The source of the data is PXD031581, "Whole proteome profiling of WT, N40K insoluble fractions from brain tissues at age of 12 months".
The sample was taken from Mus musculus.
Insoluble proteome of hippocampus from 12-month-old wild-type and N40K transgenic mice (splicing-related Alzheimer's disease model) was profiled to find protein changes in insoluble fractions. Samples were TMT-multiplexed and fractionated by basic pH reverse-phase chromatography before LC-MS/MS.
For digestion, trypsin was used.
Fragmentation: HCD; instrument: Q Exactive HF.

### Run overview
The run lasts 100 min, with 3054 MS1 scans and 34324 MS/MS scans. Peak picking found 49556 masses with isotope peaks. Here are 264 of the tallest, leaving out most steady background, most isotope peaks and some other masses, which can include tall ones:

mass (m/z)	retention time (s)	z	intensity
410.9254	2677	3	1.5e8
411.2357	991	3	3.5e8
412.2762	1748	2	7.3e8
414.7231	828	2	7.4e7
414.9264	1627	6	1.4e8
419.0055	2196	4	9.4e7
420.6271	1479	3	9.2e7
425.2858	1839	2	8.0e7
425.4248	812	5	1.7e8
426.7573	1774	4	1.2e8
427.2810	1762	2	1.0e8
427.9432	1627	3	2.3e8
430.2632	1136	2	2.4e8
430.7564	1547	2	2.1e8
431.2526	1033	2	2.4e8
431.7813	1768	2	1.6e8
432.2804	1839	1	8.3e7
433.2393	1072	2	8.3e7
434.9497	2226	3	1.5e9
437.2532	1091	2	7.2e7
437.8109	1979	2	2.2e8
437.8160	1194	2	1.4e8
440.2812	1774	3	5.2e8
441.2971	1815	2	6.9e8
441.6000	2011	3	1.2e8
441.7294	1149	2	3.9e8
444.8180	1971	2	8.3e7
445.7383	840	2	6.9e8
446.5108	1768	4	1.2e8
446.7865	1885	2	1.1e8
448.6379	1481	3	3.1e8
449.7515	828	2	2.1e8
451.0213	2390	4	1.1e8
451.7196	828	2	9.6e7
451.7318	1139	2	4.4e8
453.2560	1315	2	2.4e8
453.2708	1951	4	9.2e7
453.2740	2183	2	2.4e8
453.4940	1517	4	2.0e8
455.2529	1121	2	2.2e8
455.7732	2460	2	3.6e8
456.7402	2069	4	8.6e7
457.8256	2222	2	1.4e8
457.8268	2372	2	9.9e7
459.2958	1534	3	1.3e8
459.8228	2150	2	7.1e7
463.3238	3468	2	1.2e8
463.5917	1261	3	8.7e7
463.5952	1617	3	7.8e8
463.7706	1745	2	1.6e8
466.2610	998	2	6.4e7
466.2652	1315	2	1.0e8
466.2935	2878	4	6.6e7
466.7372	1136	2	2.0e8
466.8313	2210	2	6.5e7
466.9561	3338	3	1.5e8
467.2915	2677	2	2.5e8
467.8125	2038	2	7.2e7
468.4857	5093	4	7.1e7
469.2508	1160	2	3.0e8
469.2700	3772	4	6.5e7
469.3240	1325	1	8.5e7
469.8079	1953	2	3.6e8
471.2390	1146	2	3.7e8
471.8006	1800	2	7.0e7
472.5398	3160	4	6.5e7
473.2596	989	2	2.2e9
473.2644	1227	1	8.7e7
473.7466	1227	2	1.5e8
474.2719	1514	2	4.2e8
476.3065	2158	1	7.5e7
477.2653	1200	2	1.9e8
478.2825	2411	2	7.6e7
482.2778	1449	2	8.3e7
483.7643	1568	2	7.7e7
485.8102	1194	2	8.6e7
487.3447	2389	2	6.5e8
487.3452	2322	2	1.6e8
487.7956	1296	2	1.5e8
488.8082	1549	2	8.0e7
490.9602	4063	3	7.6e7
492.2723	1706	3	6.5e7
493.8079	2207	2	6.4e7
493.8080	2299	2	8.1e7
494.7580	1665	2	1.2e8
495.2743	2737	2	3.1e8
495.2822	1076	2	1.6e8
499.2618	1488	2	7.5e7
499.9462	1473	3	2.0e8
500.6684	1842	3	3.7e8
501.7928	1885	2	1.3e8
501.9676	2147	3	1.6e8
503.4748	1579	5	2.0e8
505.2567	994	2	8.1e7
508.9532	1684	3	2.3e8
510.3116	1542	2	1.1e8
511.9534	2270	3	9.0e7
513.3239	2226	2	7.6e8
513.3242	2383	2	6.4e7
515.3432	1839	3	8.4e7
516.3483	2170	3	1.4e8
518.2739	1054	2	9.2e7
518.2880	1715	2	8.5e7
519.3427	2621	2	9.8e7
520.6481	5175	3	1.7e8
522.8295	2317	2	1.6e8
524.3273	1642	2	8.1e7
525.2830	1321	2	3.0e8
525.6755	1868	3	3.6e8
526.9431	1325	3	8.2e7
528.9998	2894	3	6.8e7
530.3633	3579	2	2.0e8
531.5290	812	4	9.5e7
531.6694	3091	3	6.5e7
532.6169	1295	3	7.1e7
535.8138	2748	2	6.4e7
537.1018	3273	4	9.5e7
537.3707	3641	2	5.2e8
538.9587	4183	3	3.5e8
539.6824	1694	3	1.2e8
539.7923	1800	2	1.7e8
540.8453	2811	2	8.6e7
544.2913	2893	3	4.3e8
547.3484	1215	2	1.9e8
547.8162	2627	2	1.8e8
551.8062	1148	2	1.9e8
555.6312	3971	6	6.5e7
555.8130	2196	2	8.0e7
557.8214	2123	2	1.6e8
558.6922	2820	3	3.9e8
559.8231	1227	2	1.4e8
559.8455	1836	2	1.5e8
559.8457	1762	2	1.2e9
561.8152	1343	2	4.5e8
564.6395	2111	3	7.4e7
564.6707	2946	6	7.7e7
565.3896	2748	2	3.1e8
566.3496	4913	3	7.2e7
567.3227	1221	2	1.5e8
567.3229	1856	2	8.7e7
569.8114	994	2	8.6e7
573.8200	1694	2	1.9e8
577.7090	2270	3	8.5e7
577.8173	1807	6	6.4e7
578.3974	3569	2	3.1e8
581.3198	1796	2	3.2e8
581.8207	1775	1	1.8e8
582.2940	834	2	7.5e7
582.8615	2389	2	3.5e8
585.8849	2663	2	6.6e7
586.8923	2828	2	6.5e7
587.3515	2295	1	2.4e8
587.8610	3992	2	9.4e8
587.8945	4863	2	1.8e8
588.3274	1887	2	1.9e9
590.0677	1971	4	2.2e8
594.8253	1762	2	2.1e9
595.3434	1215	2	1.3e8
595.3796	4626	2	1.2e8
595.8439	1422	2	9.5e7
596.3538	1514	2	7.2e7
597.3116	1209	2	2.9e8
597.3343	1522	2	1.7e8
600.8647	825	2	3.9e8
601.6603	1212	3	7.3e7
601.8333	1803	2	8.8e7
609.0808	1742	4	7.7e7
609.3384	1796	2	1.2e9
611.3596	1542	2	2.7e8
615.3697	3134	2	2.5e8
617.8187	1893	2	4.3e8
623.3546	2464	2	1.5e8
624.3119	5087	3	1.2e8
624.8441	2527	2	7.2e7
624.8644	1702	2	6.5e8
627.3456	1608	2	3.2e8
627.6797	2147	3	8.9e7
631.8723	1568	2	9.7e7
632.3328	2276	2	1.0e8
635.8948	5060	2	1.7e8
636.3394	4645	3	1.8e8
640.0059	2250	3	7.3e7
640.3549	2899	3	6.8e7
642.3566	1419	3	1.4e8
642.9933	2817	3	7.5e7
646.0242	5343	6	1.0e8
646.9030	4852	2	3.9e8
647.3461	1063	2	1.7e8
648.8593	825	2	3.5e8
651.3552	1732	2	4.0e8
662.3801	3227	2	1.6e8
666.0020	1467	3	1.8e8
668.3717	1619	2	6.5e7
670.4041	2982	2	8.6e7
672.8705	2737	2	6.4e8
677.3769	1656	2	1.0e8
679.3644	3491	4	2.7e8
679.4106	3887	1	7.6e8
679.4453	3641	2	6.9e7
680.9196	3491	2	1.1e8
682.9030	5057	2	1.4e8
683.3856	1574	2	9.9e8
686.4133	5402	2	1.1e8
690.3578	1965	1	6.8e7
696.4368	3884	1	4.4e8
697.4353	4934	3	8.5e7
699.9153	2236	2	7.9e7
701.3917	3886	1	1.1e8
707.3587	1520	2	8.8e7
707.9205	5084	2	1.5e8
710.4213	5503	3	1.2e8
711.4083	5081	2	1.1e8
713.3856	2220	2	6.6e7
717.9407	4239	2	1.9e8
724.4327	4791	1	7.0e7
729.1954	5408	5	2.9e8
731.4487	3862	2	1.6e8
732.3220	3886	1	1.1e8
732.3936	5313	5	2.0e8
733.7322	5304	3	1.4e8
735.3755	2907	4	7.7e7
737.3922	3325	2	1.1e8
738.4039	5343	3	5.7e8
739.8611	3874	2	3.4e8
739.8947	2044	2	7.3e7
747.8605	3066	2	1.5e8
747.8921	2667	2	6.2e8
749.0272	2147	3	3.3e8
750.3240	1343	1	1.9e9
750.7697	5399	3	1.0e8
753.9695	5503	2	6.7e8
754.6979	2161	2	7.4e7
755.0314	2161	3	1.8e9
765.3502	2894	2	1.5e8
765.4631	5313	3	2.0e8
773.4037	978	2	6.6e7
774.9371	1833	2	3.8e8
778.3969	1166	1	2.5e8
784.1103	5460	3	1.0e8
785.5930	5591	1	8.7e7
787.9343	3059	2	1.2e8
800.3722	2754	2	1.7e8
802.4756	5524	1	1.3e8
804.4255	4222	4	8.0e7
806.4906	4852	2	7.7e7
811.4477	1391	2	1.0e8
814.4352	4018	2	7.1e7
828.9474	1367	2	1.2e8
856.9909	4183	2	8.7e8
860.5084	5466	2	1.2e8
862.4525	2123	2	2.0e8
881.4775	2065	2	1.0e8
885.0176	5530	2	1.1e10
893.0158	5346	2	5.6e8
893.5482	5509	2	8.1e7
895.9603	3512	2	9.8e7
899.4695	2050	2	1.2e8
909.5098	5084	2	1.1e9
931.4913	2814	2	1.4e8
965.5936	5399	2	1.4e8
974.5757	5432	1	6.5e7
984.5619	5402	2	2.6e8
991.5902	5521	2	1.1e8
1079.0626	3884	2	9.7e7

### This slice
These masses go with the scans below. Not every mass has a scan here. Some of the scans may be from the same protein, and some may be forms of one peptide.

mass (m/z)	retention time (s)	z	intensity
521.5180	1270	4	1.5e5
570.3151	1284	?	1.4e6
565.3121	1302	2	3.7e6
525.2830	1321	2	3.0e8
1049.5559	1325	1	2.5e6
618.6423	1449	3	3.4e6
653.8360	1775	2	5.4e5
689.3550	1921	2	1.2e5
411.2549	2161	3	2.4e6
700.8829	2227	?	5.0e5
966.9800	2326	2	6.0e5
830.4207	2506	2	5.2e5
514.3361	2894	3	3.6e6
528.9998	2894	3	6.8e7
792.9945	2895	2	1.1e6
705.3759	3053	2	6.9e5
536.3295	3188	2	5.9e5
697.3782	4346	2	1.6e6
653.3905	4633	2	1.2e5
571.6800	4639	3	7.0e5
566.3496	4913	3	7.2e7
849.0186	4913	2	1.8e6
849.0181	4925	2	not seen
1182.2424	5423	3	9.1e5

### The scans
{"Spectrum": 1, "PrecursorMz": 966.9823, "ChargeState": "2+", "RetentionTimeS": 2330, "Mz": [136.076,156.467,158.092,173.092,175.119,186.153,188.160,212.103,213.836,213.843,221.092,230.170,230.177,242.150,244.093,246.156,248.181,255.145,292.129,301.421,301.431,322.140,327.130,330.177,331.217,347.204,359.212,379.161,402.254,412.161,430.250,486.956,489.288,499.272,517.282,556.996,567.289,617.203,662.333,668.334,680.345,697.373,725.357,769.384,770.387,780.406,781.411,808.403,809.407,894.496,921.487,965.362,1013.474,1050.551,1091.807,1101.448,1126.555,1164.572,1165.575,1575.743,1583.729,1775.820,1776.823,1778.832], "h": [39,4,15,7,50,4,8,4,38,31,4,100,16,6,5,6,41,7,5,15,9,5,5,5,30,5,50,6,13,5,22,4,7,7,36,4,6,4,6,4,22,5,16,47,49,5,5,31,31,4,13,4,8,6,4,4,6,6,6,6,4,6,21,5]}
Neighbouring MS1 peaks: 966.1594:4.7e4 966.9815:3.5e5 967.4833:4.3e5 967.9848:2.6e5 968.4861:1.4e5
Matched peaks:
136.08	imm Y
158.09	y1-NH3
173.09	int. TA
175.12	y1
221.09	int. GY
230.17	tag ion
242.15	int. QL
244.09	int. QD
246.16	y2
292.13	int. YQ
322.14	int. ASY
330.18	y3-NH3
331.22	a1
347.20	y3
359.21	b1
379.16	int. SYQ
402.25	a2
430.25	b2
489.29	a3
499.27	b3-H2O
517.28	b3
567.29	y5
662.33	b4-H2O
668.33	y6
680.35	b4
769.38	y7
780.41	a5
808.40	b5
809.41	b5 13C
921.49	b6
1164.57	b8
1165.58	b8 13C
Peptide call: [TMT6plex]-EASYQLQDTTGYTAR [confident]
Source protein: IQ motif and SEC7 domain-containing protein 2 (Iqsec2, Q5DU25)

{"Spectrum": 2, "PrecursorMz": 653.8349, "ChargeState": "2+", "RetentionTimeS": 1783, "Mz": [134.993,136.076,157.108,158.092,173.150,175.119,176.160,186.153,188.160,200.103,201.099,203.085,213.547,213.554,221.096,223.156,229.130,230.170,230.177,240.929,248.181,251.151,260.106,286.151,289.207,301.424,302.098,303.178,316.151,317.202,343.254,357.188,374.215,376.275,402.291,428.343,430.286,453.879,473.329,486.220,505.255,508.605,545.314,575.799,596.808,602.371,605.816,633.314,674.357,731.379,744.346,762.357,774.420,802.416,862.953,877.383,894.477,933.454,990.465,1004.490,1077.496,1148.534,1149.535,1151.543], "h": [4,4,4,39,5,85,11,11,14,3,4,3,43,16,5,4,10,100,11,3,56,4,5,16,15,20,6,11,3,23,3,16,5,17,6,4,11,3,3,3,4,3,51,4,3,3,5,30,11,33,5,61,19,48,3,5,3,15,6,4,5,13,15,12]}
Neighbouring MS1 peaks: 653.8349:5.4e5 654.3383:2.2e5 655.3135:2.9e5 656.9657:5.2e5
Matched peaks:
157.11	y1-H2O
158.09	y1-NH3
175.12	y1
200.10	int. AGA
203.09	int. AM
229.13	y2-NH3
230.17	tag ion
260.11	int. GAM
286.15	y3-NH3
289.21	a1
302.10	int. DEG
303.18	y3
317.20	b1
357.19	y4-NH3
374.22	y4
402.29	a2
430.29	b2
505.26	y5
545.31	b3
633.31	y7
674.36	b4
731.38	b5
744.35	y8-H2O
762.36	y8
774.42	a6
802.42	b6
877.38	y9
933.45	b7
990.47	y10
1004.49	b8
Peptide call: [TMT6plex]-SLDEGAMAGAR [confident]
Source protein: IQ motif and SEC7 domain-containing protein 2 (Iqsec2, Q5DU25)

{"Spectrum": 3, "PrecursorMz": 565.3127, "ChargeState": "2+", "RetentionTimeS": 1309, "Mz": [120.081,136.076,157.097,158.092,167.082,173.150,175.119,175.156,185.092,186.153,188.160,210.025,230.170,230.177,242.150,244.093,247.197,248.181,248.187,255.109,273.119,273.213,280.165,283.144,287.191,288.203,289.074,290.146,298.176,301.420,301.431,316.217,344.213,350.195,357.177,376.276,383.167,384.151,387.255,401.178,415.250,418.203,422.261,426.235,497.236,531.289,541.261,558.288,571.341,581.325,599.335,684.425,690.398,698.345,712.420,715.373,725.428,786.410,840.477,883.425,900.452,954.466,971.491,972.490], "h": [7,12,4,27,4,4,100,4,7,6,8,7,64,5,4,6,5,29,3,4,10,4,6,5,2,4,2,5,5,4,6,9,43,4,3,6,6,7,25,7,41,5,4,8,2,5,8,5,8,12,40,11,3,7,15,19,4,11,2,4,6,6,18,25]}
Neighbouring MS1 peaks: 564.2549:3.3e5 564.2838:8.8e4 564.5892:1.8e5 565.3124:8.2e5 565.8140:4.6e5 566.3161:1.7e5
Matched peaks:
157.10	int. PS-CO
158.09	y1-NH3
167.08	int. PS-H2O
175.12	y1
185.09	int. PS
230.17	tag ion
242.15	int. LQ
244.09	int. QD
273.12	y2-NH3
280.17	int. PSL-H2O
290.15	y2
298.18	int. PSL
316.22	a1
344.21	b1
357.18	int. LQD
387.26	a2
401.18	y3-NH3
415.25	b2
418.20	y3
426.24	int. PSLQ
531.29	y4
541.26	int. PSLQD
571.34	a4
581.33	b4-H2O
599.34	b4
684.43	a5
698.35	y6-NH3
712.42	b5
715.37	y6
786.41	y7
840.48	b6
Peptide call: [TMT6plex]-NAPSLQDR [confident]
Source protein: IQ motif and SEC7 domain-containing protein 2 (Iqsec2, Q5DU25)

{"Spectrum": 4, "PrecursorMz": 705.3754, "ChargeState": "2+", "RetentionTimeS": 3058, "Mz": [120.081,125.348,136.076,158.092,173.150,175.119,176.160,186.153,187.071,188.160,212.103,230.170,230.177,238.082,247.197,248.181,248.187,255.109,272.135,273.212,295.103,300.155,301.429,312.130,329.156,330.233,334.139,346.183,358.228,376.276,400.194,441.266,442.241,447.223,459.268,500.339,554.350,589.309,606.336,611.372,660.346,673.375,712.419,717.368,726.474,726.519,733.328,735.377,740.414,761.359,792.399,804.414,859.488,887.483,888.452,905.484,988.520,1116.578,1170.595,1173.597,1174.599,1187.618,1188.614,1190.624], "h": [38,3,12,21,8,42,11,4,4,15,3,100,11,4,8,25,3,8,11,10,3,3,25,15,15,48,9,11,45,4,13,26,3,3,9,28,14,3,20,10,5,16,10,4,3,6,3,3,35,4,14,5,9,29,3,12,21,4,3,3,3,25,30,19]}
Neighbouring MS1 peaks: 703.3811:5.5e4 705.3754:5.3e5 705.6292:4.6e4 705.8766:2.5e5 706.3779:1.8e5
Matched peaks:
120.08	imm F
158.09	y1-NH3
175.12	y1
230.17	tag ion
272.14	y2-NH3
300.16	int. IGE
329.16	y3-NH3
330.23	a1
334.14	int. GEF
346.18	y3
358.23	b1
441.27	b2-CH4SO
442.24	y4-NH3
447.22	int. IGEF
459.27	y4
554.35	b3-CH4SO
589.31	y5-NH3
606.34	y5
611.37	b4-CH4SO
673.38	parent-CH4SO^2
717.37	y6-H2O
735.38	y6
740.41	b5-CH4SO
792.40	y7
804.41	b5
887.48	b6-CH4SO
888.45	y8-NH3
905.48	y8
988.52	y9-CH4SO
Peptide call: [TMT6plex]-QM[Oxidation]IGEFLGNR [confident]
Source protein: IQ motif and SEC7 domain-containing protein 2 (Iqsec2, Q5DU25) (or a close relative)

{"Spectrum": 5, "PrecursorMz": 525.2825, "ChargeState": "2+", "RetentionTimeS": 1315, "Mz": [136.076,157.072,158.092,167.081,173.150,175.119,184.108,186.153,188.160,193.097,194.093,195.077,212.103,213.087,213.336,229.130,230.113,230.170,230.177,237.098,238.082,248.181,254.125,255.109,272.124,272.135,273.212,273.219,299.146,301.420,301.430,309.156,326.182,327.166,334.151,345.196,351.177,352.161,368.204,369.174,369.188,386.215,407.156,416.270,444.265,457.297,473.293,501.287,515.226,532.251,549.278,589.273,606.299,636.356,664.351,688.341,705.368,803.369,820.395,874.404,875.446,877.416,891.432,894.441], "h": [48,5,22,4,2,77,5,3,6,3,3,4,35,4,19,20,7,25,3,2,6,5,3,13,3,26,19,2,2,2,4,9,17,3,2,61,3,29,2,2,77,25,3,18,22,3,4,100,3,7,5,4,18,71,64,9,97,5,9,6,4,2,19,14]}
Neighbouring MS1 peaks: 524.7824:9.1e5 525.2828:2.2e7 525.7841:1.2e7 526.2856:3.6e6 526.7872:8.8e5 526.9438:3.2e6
Matched peaks:
136.08	imm Y
158.09	y1-NH3
175.12	y1
184.11	int. PN-CO
212.10	int. PN
230.17	tag ion
272.14	y2-NH3
345.20	b1
368.20	y3-H2O
369.19	y3-NH3
386.22	y3
416.27	a2
444.27	b2
473.29	a3
501.29	b3
532.25	y4-NH3
549.28	y4
589.27	y5-NH3
606.30	y5
636.36	a4
664.35	b4
688.34	y6-NH3
705.37	y6
875.45	b6
Peptide call: [TMT6plex]-DVGYPNR [confident]
Source protein: IQ motif and SEC7 domain-containing protein 2 (Iqsec2, Q5DU25)

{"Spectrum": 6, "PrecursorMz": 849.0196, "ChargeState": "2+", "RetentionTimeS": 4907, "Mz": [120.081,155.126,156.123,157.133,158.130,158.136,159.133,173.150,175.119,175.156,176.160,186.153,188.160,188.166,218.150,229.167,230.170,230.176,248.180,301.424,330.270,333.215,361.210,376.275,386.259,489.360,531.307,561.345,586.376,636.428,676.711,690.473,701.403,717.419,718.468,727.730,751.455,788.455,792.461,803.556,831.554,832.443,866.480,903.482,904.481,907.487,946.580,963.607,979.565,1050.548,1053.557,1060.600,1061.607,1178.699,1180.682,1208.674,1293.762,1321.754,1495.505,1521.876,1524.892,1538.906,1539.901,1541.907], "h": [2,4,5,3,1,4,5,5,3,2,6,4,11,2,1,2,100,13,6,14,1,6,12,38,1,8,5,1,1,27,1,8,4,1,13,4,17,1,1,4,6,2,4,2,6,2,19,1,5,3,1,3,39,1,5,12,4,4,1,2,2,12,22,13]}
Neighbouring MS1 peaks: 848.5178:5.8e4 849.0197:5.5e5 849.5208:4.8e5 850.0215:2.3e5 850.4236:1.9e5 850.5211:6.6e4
Matched peaks:
120.08	imm F
230.17	tag ion
333.22	a1
361.21	b1
376.28	y1
489.36	y2
531.31	b5^2
586.38	int. K[TMT6plex]LD
636.43	y3
690.47	a2
701.40	int. K[TMT6plex]LDD
718.47	b2
751.46	y4
803.56	a3
831.55	b3
866.48	y5
946.58	b4
979.57	y6
1061.61	b5
1180.68	a6
1208.67	b6
1293.76	a7
1321.75	b7
Peptide call: [TMT6plex]-MK[TMT6plex]LDDFIK[TMT6plex] [confident]
Source protein: IQ motif and SEC7 domain-containing protein 2 (Iqsec2, Q5DU25)

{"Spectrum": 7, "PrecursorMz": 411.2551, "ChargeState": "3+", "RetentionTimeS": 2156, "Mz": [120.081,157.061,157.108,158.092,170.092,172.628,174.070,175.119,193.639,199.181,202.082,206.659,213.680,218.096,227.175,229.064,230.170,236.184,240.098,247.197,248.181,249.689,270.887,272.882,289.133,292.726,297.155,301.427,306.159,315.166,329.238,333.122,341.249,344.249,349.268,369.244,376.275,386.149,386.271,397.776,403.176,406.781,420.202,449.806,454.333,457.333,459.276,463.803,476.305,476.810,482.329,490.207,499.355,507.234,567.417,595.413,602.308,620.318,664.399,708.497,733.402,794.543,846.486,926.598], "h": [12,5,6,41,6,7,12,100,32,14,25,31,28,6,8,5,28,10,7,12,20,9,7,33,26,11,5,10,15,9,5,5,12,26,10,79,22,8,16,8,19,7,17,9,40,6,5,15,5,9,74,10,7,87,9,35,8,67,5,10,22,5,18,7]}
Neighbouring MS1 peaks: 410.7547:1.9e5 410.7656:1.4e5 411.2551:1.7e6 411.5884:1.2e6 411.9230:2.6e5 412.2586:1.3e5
Matched peaks:
157.11	y1-H2O
158.09	y1-NH3
175.12	y1
193.64	b1^2
199.18	int. II-CO
202.08	int. SN
227.18	int. II
230.17	tag ion
289.13	y2-NH3
297.16	int. LSN-H2O
306.16	y2
315.17	int. LSN
333.12	int. SNM
386.27	b1
397.78	b5-H2O^2
403.18	y3-NH3
406.78	b5^2
420.20	y3
463.80	b6^2
482.33	b2-NH3
490.21	y4-NH3
499.36	b2
507.23	y4
595.41	b3-NH3
602.31	y5-H2O
620.32	y5
708.50	b4-NH3
733.40	y6
794.54	b5-H2O
846.49	y7
926.60	b6
Peptide call: [TMT6plex]-RIILSNMR [confident]
Source protein: IQ motif and SEC7 domain-containing protein 2 (Iqsec2, Q5DU25)

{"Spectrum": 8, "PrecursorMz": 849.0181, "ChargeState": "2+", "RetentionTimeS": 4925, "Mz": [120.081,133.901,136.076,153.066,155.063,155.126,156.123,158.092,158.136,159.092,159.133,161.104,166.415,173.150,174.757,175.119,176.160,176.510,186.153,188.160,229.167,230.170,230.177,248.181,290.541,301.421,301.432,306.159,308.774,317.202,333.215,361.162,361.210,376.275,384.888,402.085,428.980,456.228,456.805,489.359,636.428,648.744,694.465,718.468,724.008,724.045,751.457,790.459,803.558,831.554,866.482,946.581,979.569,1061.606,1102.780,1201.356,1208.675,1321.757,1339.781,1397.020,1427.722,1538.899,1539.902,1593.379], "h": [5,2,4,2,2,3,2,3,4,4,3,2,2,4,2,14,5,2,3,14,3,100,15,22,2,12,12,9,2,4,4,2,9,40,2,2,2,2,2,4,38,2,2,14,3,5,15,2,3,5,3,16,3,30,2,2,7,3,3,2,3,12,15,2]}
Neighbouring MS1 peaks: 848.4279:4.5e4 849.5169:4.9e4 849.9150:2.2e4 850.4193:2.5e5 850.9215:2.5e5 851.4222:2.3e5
Same precursor as scan 6 and at about the same time. The peaks in common include that scan's b6, b7, y1, y2, y3, y4, y5 and y6.
Matched peaks:
120.08	imm F
230.17	tag ion
333.22	a1
361.21	b1
376.28	y1
489.36	y2
636.43	y3
718.47	b2
751.46	y4
803.56	a3
831.55	b3
866.48	y5
946.58	b4
979.57	y6
1061.61	b5
1208.68	b6
1321.76	b7
Peptide call: [TMT6plex]-MK[TMT6plex]LDDFIK[TMT6plex] [confident]
Source protein: IQ motif and SEC7 domain-containing protein 2 (Iqsec2, Q5DU25)

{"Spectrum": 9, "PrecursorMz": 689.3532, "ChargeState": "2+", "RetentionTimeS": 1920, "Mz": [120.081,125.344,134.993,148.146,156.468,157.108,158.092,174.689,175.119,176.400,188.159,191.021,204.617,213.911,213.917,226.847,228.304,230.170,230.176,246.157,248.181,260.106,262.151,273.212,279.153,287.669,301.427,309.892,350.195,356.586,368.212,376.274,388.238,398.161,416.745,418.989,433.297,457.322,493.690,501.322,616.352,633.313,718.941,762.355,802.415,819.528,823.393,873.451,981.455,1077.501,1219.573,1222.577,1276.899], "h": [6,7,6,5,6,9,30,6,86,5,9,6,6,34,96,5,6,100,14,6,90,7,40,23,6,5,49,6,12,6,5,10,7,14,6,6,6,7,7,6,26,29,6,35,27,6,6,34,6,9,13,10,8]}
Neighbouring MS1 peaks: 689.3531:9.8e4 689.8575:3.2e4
Relative to scan 2, this peptide measures about 71.04 Da heavier. Recurring here: scan 2's y1, y7 and y8. Moved by the same mass: that scan's b1 to 388.24 (b2 here), b2 to 501.32 (b3 here), b3 to 616.35 (b4 here), b5 to 802.42 (b6 here), b6 to 873.45 (b7 here).
Matched peaks:
157.11	y1-H2O
158.09	y1-NH3
175.12	y1
230.17	tag ion
246.16	y2
260.11	int. GAM
273.21	a1
388.24	b2
501.32	b3
616.35	b4
633.31	y7
762.36	y8
802.42	b6
873.45	b7
1077.50	y11
Peptide call: [TMT6plex]-ASLDEGAMAGAR [confident]
Source protein: IQ motif and SEC7 domain-containing protein 2 (Iqsec2, Q5DU25)

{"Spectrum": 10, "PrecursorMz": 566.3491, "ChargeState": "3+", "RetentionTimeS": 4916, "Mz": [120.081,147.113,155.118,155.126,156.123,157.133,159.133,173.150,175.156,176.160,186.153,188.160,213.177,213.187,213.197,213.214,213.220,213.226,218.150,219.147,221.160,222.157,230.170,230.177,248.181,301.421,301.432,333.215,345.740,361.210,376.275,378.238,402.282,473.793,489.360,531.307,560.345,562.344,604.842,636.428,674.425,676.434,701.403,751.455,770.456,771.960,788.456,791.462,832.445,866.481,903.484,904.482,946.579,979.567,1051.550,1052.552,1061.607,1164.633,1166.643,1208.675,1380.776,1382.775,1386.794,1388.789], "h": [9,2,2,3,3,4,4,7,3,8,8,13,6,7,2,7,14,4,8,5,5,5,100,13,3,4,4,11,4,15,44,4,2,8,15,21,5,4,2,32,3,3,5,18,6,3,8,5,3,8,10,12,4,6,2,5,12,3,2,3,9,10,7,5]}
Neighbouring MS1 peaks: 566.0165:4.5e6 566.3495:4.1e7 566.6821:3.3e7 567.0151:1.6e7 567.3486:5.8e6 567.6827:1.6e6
Same neutral mass as scan 6, at another charge and at about the same time. The peaks in common include that scan's b5^2, b6, y1, y2, y3, y4, y5 and y6.
Matched peaks:
120.08	imm F
230.17	tag ion
333.22	a1
361.21	b1
376.28	y1
473.79	b4^2
489.36	y2
531.31	b5^2
560.35	parent-H2O^3
604.84	b6^2
636.43	y3
701.40	int. K[TMT6plex]LDD
751.46	y4
866.48	y5
946.58	b4
979.57	y6
1061.61	b5
1208.68	b6
Peptide call: [TMT6plex]-MK[TMT6plex]LDDFIK[TMT6plex] [confident]
Source protein: IQ motif and SEC7 domain-containing protein 2 (Iqsec2, Q5DU25)

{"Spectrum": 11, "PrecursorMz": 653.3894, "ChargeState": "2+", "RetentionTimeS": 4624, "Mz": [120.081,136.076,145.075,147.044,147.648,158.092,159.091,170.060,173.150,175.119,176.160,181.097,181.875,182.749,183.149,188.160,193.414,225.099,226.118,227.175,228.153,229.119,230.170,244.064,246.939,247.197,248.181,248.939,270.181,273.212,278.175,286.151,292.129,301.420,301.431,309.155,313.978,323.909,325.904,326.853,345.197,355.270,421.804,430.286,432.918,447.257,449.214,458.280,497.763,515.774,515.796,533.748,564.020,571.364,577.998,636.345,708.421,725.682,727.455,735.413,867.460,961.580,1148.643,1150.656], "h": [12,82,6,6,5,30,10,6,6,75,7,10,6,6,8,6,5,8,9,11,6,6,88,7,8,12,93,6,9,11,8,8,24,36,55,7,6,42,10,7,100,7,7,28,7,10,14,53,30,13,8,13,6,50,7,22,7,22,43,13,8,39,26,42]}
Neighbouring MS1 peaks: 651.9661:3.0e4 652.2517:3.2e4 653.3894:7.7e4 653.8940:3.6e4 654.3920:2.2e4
Matched peaks:
136.08	imm Y
158.09	y1-NH3
175.12	y1
227.18	int. LL
230.17	tag ion
270.18	int. LVG
286.15	y2-NH3
292.13	int. YQ
345.20	b1
430.29	a2
449.21	y3-NH3
458.28	b2
571.36	b3
636.35	y5
727.46	b5
735.41	y6
961.58	y8
Peptide call: [TMT6plex]-DLLVGIYQR [confident]
Source protein: IQ motif and SEC7 domain-containing protein 2 (Iqsec2, Q5DU25)

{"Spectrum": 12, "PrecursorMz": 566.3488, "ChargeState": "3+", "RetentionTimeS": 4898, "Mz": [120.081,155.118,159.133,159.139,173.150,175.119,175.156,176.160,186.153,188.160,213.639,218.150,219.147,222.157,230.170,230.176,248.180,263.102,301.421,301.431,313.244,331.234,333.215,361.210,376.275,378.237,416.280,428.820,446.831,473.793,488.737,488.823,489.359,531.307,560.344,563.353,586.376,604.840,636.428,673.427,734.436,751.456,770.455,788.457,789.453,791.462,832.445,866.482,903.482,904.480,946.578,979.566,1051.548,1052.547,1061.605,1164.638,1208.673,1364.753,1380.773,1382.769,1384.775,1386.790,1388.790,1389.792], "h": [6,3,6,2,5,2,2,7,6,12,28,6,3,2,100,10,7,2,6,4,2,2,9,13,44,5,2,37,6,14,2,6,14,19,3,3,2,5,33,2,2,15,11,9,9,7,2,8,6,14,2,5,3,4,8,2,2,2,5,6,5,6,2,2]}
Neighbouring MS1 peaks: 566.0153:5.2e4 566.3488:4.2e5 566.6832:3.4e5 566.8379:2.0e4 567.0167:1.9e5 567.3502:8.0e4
The same neutral mass as scan 6, in a different charge state and at about the same time. The peaks in common include scan 6's b5^2, b6, y1, y2, y3, y4, y5 and y6.
Matched peaks:
120.08	imm F
230.17	tag ion
333.22	a1
361.21	b1
376.28	y1
416.28	b3^2
473.79	b4^2
489.36	y2
531.31	b5^2
560.34	parent-H2O^3
586.38	int. K[TMT6plex]LD
604.84	b6^2
636.43	y3
751.46	y4
866.48	y5
946.58	b4
979.57	y6
1061.61	b5
1208.67	b6
Peptide call: [TMT6plex]-MK[TMT6plex]LDDFIK[TMT6plex] [confident]
Source protein: IQ motif and SEC7 domain-containing protein 2 (Iqsec2, Q5DU25)

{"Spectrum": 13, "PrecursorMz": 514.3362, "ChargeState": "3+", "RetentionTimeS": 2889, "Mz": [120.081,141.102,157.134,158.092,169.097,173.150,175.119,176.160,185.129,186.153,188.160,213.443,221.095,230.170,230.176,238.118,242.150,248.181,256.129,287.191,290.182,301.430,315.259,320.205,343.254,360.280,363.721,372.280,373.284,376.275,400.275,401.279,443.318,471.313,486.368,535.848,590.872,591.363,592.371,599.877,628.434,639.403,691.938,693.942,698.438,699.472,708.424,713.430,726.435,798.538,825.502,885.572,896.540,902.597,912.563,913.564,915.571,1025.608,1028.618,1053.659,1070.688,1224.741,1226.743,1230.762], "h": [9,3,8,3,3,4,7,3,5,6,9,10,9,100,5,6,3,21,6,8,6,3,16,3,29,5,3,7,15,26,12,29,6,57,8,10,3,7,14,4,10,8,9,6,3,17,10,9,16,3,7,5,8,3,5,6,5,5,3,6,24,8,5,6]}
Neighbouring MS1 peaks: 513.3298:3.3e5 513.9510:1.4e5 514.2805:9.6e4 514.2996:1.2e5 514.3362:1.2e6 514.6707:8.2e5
Matched peaks:
141.10	int. PA-CO
157.13	int. AL-CO
169.10	int. PA
185.13	int. AL
230.17	tag ion
238.12	int. PAS-H2O
256.13	int. PAS
315.26	a1
343.25	b1
376.28	y1
443.32	a2
471.31	b2
535.85	y8^2
590.87	y9-H2O^2
591.36	y9-NH3^2
599.88	y9^2
628.43	y3-NH3
639.40	b4
698.44	a5
699.47	y4-NH3
708.42	b5-H2O
726.44	b5
798.54	y5-NH3
825.50	b6
885.57	y6-NH3
896.54	b7
902.60	y6
1053.66	y8-NH3
1070.69	y8
Peptide call: [TMT6plex]-LQPASVALRK[TMT6plex] [confident]
Source protein: IQ motif and SEC7 domain-containing protein 2 (Iqsec2, Q5DU25)

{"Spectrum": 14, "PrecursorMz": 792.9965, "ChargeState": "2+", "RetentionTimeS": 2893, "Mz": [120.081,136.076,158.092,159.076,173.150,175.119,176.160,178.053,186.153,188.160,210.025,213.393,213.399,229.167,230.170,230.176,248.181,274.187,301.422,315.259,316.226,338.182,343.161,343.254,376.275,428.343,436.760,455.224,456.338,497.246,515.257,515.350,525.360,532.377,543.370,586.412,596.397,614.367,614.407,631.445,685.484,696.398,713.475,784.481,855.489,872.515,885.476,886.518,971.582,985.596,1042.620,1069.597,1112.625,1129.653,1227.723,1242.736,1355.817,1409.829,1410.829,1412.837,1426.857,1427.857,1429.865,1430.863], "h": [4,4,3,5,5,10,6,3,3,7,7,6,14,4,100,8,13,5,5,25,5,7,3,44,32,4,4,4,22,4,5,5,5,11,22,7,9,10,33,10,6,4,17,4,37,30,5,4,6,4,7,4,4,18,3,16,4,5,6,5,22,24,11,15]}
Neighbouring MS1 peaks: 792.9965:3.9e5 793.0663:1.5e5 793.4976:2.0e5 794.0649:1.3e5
Matched peaks:
159.08	int. SA
230.17	tag ion
315.26	a1
343.25	b1
376.28	y1
428.34	a2
436.76	y6^2
456.34	b2
497.25	int. PGGER
515.35	y2-NH3
525.36	b3-H2O
532.38	y2
543.37	b3
586.41	a4
596.40	b4-H2O
614.41	b4
685.48	a5
713.48	b5
784.48	parent-NH3^2
855.49	y6-NH3
872.52	y6
971.58	y7
1042.62	y8
1112.63	y9-NH3
1129.65	y9
1242.74	y10
Peptide call: [TMT6plex]-LLSAVPGGERK[TMT6plex] [confident]
Source protein: IQ motif and SEC7 domain-containing protein 2 (Iqsec2, Q5DU25)

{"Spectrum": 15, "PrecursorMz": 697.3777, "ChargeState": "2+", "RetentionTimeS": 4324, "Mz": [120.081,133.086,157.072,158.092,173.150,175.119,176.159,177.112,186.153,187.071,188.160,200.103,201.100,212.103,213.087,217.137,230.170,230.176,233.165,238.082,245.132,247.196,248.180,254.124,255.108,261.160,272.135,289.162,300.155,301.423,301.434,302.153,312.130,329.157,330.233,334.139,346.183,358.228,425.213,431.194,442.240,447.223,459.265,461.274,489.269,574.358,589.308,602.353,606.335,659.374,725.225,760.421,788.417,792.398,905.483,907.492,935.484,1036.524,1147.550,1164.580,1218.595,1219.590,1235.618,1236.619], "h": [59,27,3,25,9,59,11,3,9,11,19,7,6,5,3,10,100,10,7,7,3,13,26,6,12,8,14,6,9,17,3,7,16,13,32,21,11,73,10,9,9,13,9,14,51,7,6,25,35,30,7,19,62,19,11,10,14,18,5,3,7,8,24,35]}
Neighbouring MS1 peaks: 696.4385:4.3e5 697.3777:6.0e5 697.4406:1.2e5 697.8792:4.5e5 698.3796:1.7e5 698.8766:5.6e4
Relative to scan 4, the neutral mass is about 16.00 Da lighter. Recurring here: that scan's b1, y1, y3, y4, y5, y7 and y8. Shifted by that mass: that scan's b5 to 788.42.
Matched peaks:
120.08	imm F
158.09	y1-NH3
175.12	y1
187.07	int. GE
217.14	int. MI-CO
230.17	tag ion
233.17	int. FL-CO
245.13	int. MI
261.16	int. FL
272.14	y2-NH3
289.16	y2
300.16	int. IGE
302.15	int. MIG
329.16	y3-NH3
330.23	a1
334.14	int. GEF
346.18	y3
358.23	b1
431.19	int. MIGE
442.24	y4-NH3
447.22	int. IGEF
459.27	y4
461.27	a2
489.27	b2
574.36	a3
589.31	y5-NH3
602.35	b3
606.34	y5
659.37	b4
760.42	a5
788.42	b5
792.40	y7
905.48	y8
907.49	a6
935.48	b6
1036.52	y9
Peptide call: [TMT6plex]-QMIGEFLGNR [confident]
Source protein: IQ motif and SEC7 domain-containing protein 2 (Iqsec2, Q5DU25) (or a close relative)

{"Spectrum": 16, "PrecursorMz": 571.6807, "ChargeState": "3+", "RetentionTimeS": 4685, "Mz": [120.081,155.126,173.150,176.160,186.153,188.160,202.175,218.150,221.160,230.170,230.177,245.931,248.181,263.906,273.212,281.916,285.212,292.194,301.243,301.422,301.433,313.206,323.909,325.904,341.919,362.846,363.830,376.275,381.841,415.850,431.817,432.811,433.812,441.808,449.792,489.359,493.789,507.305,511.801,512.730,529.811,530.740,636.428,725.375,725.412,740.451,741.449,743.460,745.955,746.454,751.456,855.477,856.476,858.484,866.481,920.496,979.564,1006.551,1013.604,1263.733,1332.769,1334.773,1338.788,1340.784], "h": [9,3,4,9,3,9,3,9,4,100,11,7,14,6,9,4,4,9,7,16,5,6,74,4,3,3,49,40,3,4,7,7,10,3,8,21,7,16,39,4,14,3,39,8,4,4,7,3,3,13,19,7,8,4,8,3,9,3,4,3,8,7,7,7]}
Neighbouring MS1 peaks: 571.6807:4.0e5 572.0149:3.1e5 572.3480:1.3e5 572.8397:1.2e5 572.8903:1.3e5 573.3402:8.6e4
Compared with scan 10, this peptide measures about 15.99 Da heavier. Shared peaks include scan 10's y1, y2, y3, y4, y5 and y6.
Matched peaks:
120.08	imm F
230.17	tag ion
376.28	y1
489.36	y2
636.43	y3
751.46	y4
866.48	y5
979.56	y6
1013.60	b5-CH4SO
Peptide call: [TMT6plex]-M[Oxidation]K[TMT6plex]LDDFIK[TMT6plex] [confident]
Source protein: IQ motif and SEC7 domain-containing protein 2 (Iqsec2, Q5DU25)

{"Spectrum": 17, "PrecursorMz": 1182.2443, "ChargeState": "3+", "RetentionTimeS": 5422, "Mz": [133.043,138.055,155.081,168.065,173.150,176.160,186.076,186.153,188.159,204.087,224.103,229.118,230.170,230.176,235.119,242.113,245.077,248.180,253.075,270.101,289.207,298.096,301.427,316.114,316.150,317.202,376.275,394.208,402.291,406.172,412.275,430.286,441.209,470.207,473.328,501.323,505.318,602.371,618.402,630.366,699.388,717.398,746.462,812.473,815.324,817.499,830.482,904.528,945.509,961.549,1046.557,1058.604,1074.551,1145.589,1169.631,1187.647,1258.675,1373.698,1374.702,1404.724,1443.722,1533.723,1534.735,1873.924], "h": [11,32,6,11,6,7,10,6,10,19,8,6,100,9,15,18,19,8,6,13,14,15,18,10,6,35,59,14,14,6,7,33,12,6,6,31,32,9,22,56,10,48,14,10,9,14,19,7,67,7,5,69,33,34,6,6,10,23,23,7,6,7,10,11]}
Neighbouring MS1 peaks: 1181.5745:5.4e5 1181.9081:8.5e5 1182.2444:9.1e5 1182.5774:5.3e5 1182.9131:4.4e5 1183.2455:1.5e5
Matched peaks:
133.04	imm C(cam)
155.08	int. GP
224.10	int. PSG-H2O
229.12	int. ID
230.17	tag ion
235.12	int. HP
242.11	int. PSG
245.08	int. DE
270.10	int. C[Carbamidomethyl]H-CO
289.21	a1
298.10	int. C[Carbamidomethyl]H
316.11	int. DEA
316.15	int. SID
317.20	b1
376.28	y1
402.29	a2
412.28	b2-H2O
430.29	b2
441.21	int. PGSAQ
470.21	int. PSGPM
473.33	a3
501.32	b3
505.32	y2
602.37	a4
618.40	y3
630.37	b4
699.39	b5-H2O
717.40	b5
746.46	y4
812.47	b6-H2O
817.50	y5
830.48	b6
904.53	y6
945.51	b7
961.55	y7
1046.56	a8
1058.60	y8
1074.55	b8
1145.59	b9
1169.63	y9-H2O
1187.65	y9
1258.68	b10
1373.70	b11
1374.70	b11 13C
1533.72	b12
1534.74	b12 13C
Peptide call: [TMT6plex]-SLAESIDEALN[Deamidated]C[Carbamidomethyl]HPSGPMSEEPGSAQLEK[TMT6plex] with an M+2 precursor [probable]
Source protein: IQ motif and SEC7 domain-containing protein 2 (Iqsec2, Q5DU25)

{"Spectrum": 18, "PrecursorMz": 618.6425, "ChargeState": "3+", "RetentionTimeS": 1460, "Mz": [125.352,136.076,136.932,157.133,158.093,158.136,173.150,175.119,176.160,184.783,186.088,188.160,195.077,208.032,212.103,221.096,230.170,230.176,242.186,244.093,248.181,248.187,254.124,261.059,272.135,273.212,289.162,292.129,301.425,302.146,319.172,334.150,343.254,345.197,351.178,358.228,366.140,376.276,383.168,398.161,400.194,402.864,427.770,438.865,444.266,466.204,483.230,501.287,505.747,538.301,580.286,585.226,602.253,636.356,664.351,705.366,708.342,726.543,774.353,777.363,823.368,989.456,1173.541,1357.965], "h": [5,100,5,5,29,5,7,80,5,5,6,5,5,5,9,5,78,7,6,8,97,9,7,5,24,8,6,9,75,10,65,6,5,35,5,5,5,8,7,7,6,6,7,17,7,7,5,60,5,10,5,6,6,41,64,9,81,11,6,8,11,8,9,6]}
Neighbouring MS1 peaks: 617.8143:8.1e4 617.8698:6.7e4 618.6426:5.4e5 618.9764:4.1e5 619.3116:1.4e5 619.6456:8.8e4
Relative to scan 5, the neutral mass is about 804.36 Da heavier. The peaks in common include scan 5's b1, b2, b3, b4 and y1.
Matched peaks:
136.08	imm Y
158.09	y1-NH3
175.12	y1
212.10	int. PN
230.17	tag ion
244.09	int. DGA
272.14	y2-NH3
289.16	y2
292.13	int. YQ
345.20	b1
400.19	y3-NH3
444.27	b2
483.23	int. PNRD
501.29	b3
580.29	y4
636.36	a4
664.35	b4
708.34	y6
823.37	y7
1173.54	y10-NH3
Peptide call: [TMT6plex]-DVGYPNRDGAYQNR [confident]
Source protein: IQ motif and SEC7 domain-containing protein 2 (Iqsec2, Q5DU25)

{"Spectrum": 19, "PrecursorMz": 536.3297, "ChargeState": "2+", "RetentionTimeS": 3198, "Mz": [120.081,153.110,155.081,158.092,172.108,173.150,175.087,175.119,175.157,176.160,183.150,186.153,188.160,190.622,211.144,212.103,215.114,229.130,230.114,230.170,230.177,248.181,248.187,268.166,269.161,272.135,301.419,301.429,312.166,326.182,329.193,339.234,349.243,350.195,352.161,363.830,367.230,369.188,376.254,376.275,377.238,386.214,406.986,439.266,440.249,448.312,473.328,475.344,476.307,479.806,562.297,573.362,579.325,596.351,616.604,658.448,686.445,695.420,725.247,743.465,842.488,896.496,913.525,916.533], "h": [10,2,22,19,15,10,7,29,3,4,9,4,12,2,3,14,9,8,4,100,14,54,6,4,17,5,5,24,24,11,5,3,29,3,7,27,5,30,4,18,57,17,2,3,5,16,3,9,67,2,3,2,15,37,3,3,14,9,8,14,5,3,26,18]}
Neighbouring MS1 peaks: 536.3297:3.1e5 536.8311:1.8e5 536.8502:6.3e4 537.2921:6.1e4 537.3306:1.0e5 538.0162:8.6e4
Matched peaks:
120.08	imm F
155.08	int. GP
158.09	y1-NH3
175.12	y1
183.15	int. PL-CO
211.14	int. PL
212.10	int. GPG
215.11	y2-NH3
230.17	tag ion
268.17	int. PLG
312.17	y3-NH3
329.19	y3
349.24	a1
369.19	y4-NH3
377.24	b1
386.21	y4
448.31	a2
476.31	b2
573.36	b3
579.33	y6-NH3
596.35	y6
658.45	a4
686.45	b4
695.42	y7
743.47	b5
Peptide call: [TMT6plex]-FVPLGPGR [confident]
Source protein: Zinc finger protein 704 (Znf704, Q9ERQ3)

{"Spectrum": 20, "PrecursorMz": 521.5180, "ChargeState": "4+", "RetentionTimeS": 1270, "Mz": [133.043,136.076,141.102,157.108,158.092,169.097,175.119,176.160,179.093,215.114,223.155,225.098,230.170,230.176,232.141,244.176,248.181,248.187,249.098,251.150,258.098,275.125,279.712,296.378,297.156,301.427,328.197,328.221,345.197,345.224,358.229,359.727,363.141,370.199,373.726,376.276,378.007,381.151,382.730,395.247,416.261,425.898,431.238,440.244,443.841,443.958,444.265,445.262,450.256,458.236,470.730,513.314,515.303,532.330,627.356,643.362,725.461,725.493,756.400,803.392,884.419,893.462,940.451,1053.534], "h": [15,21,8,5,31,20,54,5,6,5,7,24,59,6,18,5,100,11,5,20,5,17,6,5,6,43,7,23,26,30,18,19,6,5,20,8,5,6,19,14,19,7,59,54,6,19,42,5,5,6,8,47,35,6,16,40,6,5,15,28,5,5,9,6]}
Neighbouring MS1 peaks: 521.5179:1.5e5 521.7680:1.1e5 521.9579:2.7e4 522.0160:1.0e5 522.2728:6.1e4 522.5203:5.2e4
Matched peaks:
133.04	imm C(cam)
157.11	y1-H2O
158.09	y1-NH3
175.12	y1
215.11	y2-NH3
230.17	tag ion
232.14	y2
328.20	y3-NH3
345.20	b1
345.22	y3
363.14	int. HEN-H2O
381.15	int. HEN
416.26	y4
444.27	b2
470.73	b6^2
513.31	y5
515.30	b3
627.36	y6
643.36	b4
756.40	y7
803.39	b5
893.46	y8
940.45	b6
1053.53	b7
Peptide call: [TMT6plex]-DVAQC[Carbamidomethyl]HLHHENPALGR [confident]
Source protein: IQ motif and SEC7 domain-containing protein 2 (Iqsec2, Q5DU25)

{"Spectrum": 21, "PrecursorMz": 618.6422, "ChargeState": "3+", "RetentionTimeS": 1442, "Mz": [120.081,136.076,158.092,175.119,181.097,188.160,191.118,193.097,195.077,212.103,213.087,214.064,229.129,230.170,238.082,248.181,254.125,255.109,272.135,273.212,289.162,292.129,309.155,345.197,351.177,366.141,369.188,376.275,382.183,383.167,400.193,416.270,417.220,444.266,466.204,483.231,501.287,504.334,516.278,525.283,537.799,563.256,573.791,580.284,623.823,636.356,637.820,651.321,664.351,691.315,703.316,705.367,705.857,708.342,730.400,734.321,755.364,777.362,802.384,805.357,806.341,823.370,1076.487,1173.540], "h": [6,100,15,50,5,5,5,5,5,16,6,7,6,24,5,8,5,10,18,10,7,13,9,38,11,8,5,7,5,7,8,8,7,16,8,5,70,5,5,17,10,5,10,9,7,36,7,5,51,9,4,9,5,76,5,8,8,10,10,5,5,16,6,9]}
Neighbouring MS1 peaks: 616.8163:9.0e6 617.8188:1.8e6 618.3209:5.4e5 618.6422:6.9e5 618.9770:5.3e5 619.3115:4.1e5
The same precursor as scan 18 and at about the same time. Recurring here: that scan's b2, b3, b4, y1, y2, y4, y6 and y7.
Matched peaks:
136.08	imm Y
158.09	y1-NH3
175.12	y1
212.10	int. PN
230.17	tag ion
272.14	y2-NH3
289.16	y2
292.13	int. YQ
345.20	b1
400.19	y3-NH3
416.27	a2
417.22	y3
444.27	b2
483.23	int. PNRD
501.29	b3
516.28	b7^2
563.26	y4-NH3
573.79	b8^2
580.28	y4
636.36	a4
637.82	b10^2
651.32	y5
664.35	b4
691.32	y6-NH3
708.34	y6
755.36	y13^2
805.36	y7-H2O
806.34	y7-NH3
823.37	y7
1076.49	y9-NH3
1173.54	y10-NH3
Peptide call: [TMT6plex]-DVGYPNRDGAYQNR [confident]
Source protein: IQ motif and SEC7 domain-containing protein 2 (Iqsec2, Q5DU25)

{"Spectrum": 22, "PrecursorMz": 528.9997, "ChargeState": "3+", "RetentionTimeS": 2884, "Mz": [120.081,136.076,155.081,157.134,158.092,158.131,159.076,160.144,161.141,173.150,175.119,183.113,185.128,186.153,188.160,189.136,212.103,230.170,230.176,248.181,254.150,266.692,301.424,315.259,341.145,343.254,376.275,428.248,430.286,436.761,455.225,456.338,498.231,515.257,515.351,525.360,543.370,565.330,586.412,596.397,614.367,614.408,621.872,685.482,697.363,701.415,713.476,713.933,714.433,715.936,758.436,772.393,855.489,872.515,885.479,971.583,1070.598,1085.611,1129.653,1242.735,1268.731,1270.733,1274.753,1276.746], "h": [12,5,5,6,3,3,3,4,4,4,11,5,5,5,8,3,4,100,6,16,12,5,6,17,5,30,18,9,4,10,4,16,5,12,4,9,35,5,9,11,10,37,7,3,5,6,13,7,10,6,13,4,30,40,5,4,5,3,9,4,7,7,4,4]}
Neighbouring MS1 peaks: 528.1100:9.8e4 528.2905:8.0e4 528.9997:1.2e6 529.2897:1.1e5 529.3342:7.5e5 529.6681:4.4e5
The same neutral mass as scan 14, in a different charge state and at about the same time. Shared peaks include scan 14's b4, b5, y1, y6, y6^2, y7, y9 and y10.
Matched peaks:
155.08	int. PG
159.08	int. SA
212.10	int. PGG
230.17	tag ion
254.15	int. VPG
266.69	y2^2
315.26	a1
341.15	int. PGGE
343.25	b1
376.28	y1
428.25	y6-NH3^2
436.76	y6^2
456.34	b2
515.35	y2-NH3
525.36	b3-H2O
543.37	b3
565.33	y9^2
586.41	a4
596.40	b4-H2O
614.41	b4
621.87	y10^2
685.48	a5
701.42	y4-NH3
713.48	b5
758.44	y5-NH3
855.49	y6-NH3
872.52	y6
971.58	y7
1129.65	y9
1242.74	y10
Peptide call: [TMT6plex]-LLSAVPGGERK[TMT6plex] [confident]
Source protein: IQ motif and SEC7 domain-containing protein 2 (Iqsec2, Q5DU25)

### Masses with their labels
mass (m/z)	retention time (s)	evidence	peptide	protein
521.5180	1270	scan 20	[TMT6plex]-DVAQC[Carbamidomethyl]HLHHENPALGR	Iqsec2
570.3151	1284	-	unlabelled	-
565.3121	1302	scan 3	[TMT6plex]-NAPSLQDR	Iqsec2
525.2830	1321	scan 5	[TMT6plex]-DVGYPNR	Iqsec2
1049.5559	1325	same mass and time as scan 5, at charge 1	[TMT6plex]-DVGYPNR	Iqsec2
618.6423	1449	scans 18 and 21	[TMT6plex]-DVGYPNRDGAYQNR	Iqsec2
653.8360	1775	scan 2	[TMT6plex]-SLDEGAMAGAR	Iqsec2
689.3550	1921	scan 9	[TMT6plex]-ASLDEGAMAGAR	Iqsec2
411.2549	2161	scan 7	[TMT6plex]-RIILSNMR	Iqsec2
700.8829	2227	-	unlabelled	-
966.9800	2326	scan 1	[TMT6plex]-EASYQLQDTTGYTAR	Iqsec2
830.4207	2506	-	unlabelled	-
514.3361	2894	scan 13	[TMT6plex]-LQPASVALRK[TMT6plex]	Iqsec2
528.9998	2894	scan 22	[TMT6plex]-LLSAVPGGERK[TMT6plex]	Iqsec2
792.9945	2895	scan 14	[TMT6plex]-LLSAVPGGERK[TMT6plex]	Iqsec2
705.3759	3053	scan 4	[TMT6plex]-QM[Oxidation]IGEFLGNR	Iqsec2 (or a close relative)
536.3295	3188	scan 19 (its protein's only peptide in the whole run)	[TMT6plex]-FVPLGPGR	Znf704 (rests on one peptide)
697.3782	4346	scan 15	[TMT6plex]-QMIGEFLGNR	Iqsec2 (or a close relative)
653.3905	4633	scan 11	[TMT6plex]-DLLVGIYQR	Iqsec2
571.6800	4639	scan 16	[TMT6plex]-M[Oxidation]K[TMT6plex]LDDFIK[TMT6plex]	Iqsec2
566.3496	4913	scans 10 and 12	[TMT6plex]-MK[TMT6plex]LDDFIK[TMT6plex]	Iqsec2
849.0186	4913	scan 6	[TMT6plex]-MK[TMT6plex]LDDFIK[TMT6plex]	Iqsec2
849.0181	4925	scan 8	[TMT6plex]-MK[TMT6plex]LDDFIK[TMT6plex]	Iqsec2
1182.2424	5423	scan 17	[TMT6plex]-SLAESIDEALN[Deamidated]C[Carbamidomethyl]HPSGPMSEEPGSAQLEK[TMT6plex] with an M+2 precursor	Iqsec2

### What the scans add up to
- Scans 1, 2, 3, 4, 5, 6, 7, 8, 9, 10, 11, 12, 13, 14, 15, 16, 17, 18, 20, 21 and 22: 14 peptides of IQ motif and SEC7 domain-containing protein 2 (Iqsec2, Q5DU25). These scans cover residues 113-126, 136-150, 153-168, 288-297, 372-379, 401-412, 460-488, 791-800, 896-903, 917-925, 1036-1046 and 1052-1059 of its 1478 residues. 1 of the peptides could also come from a close relative.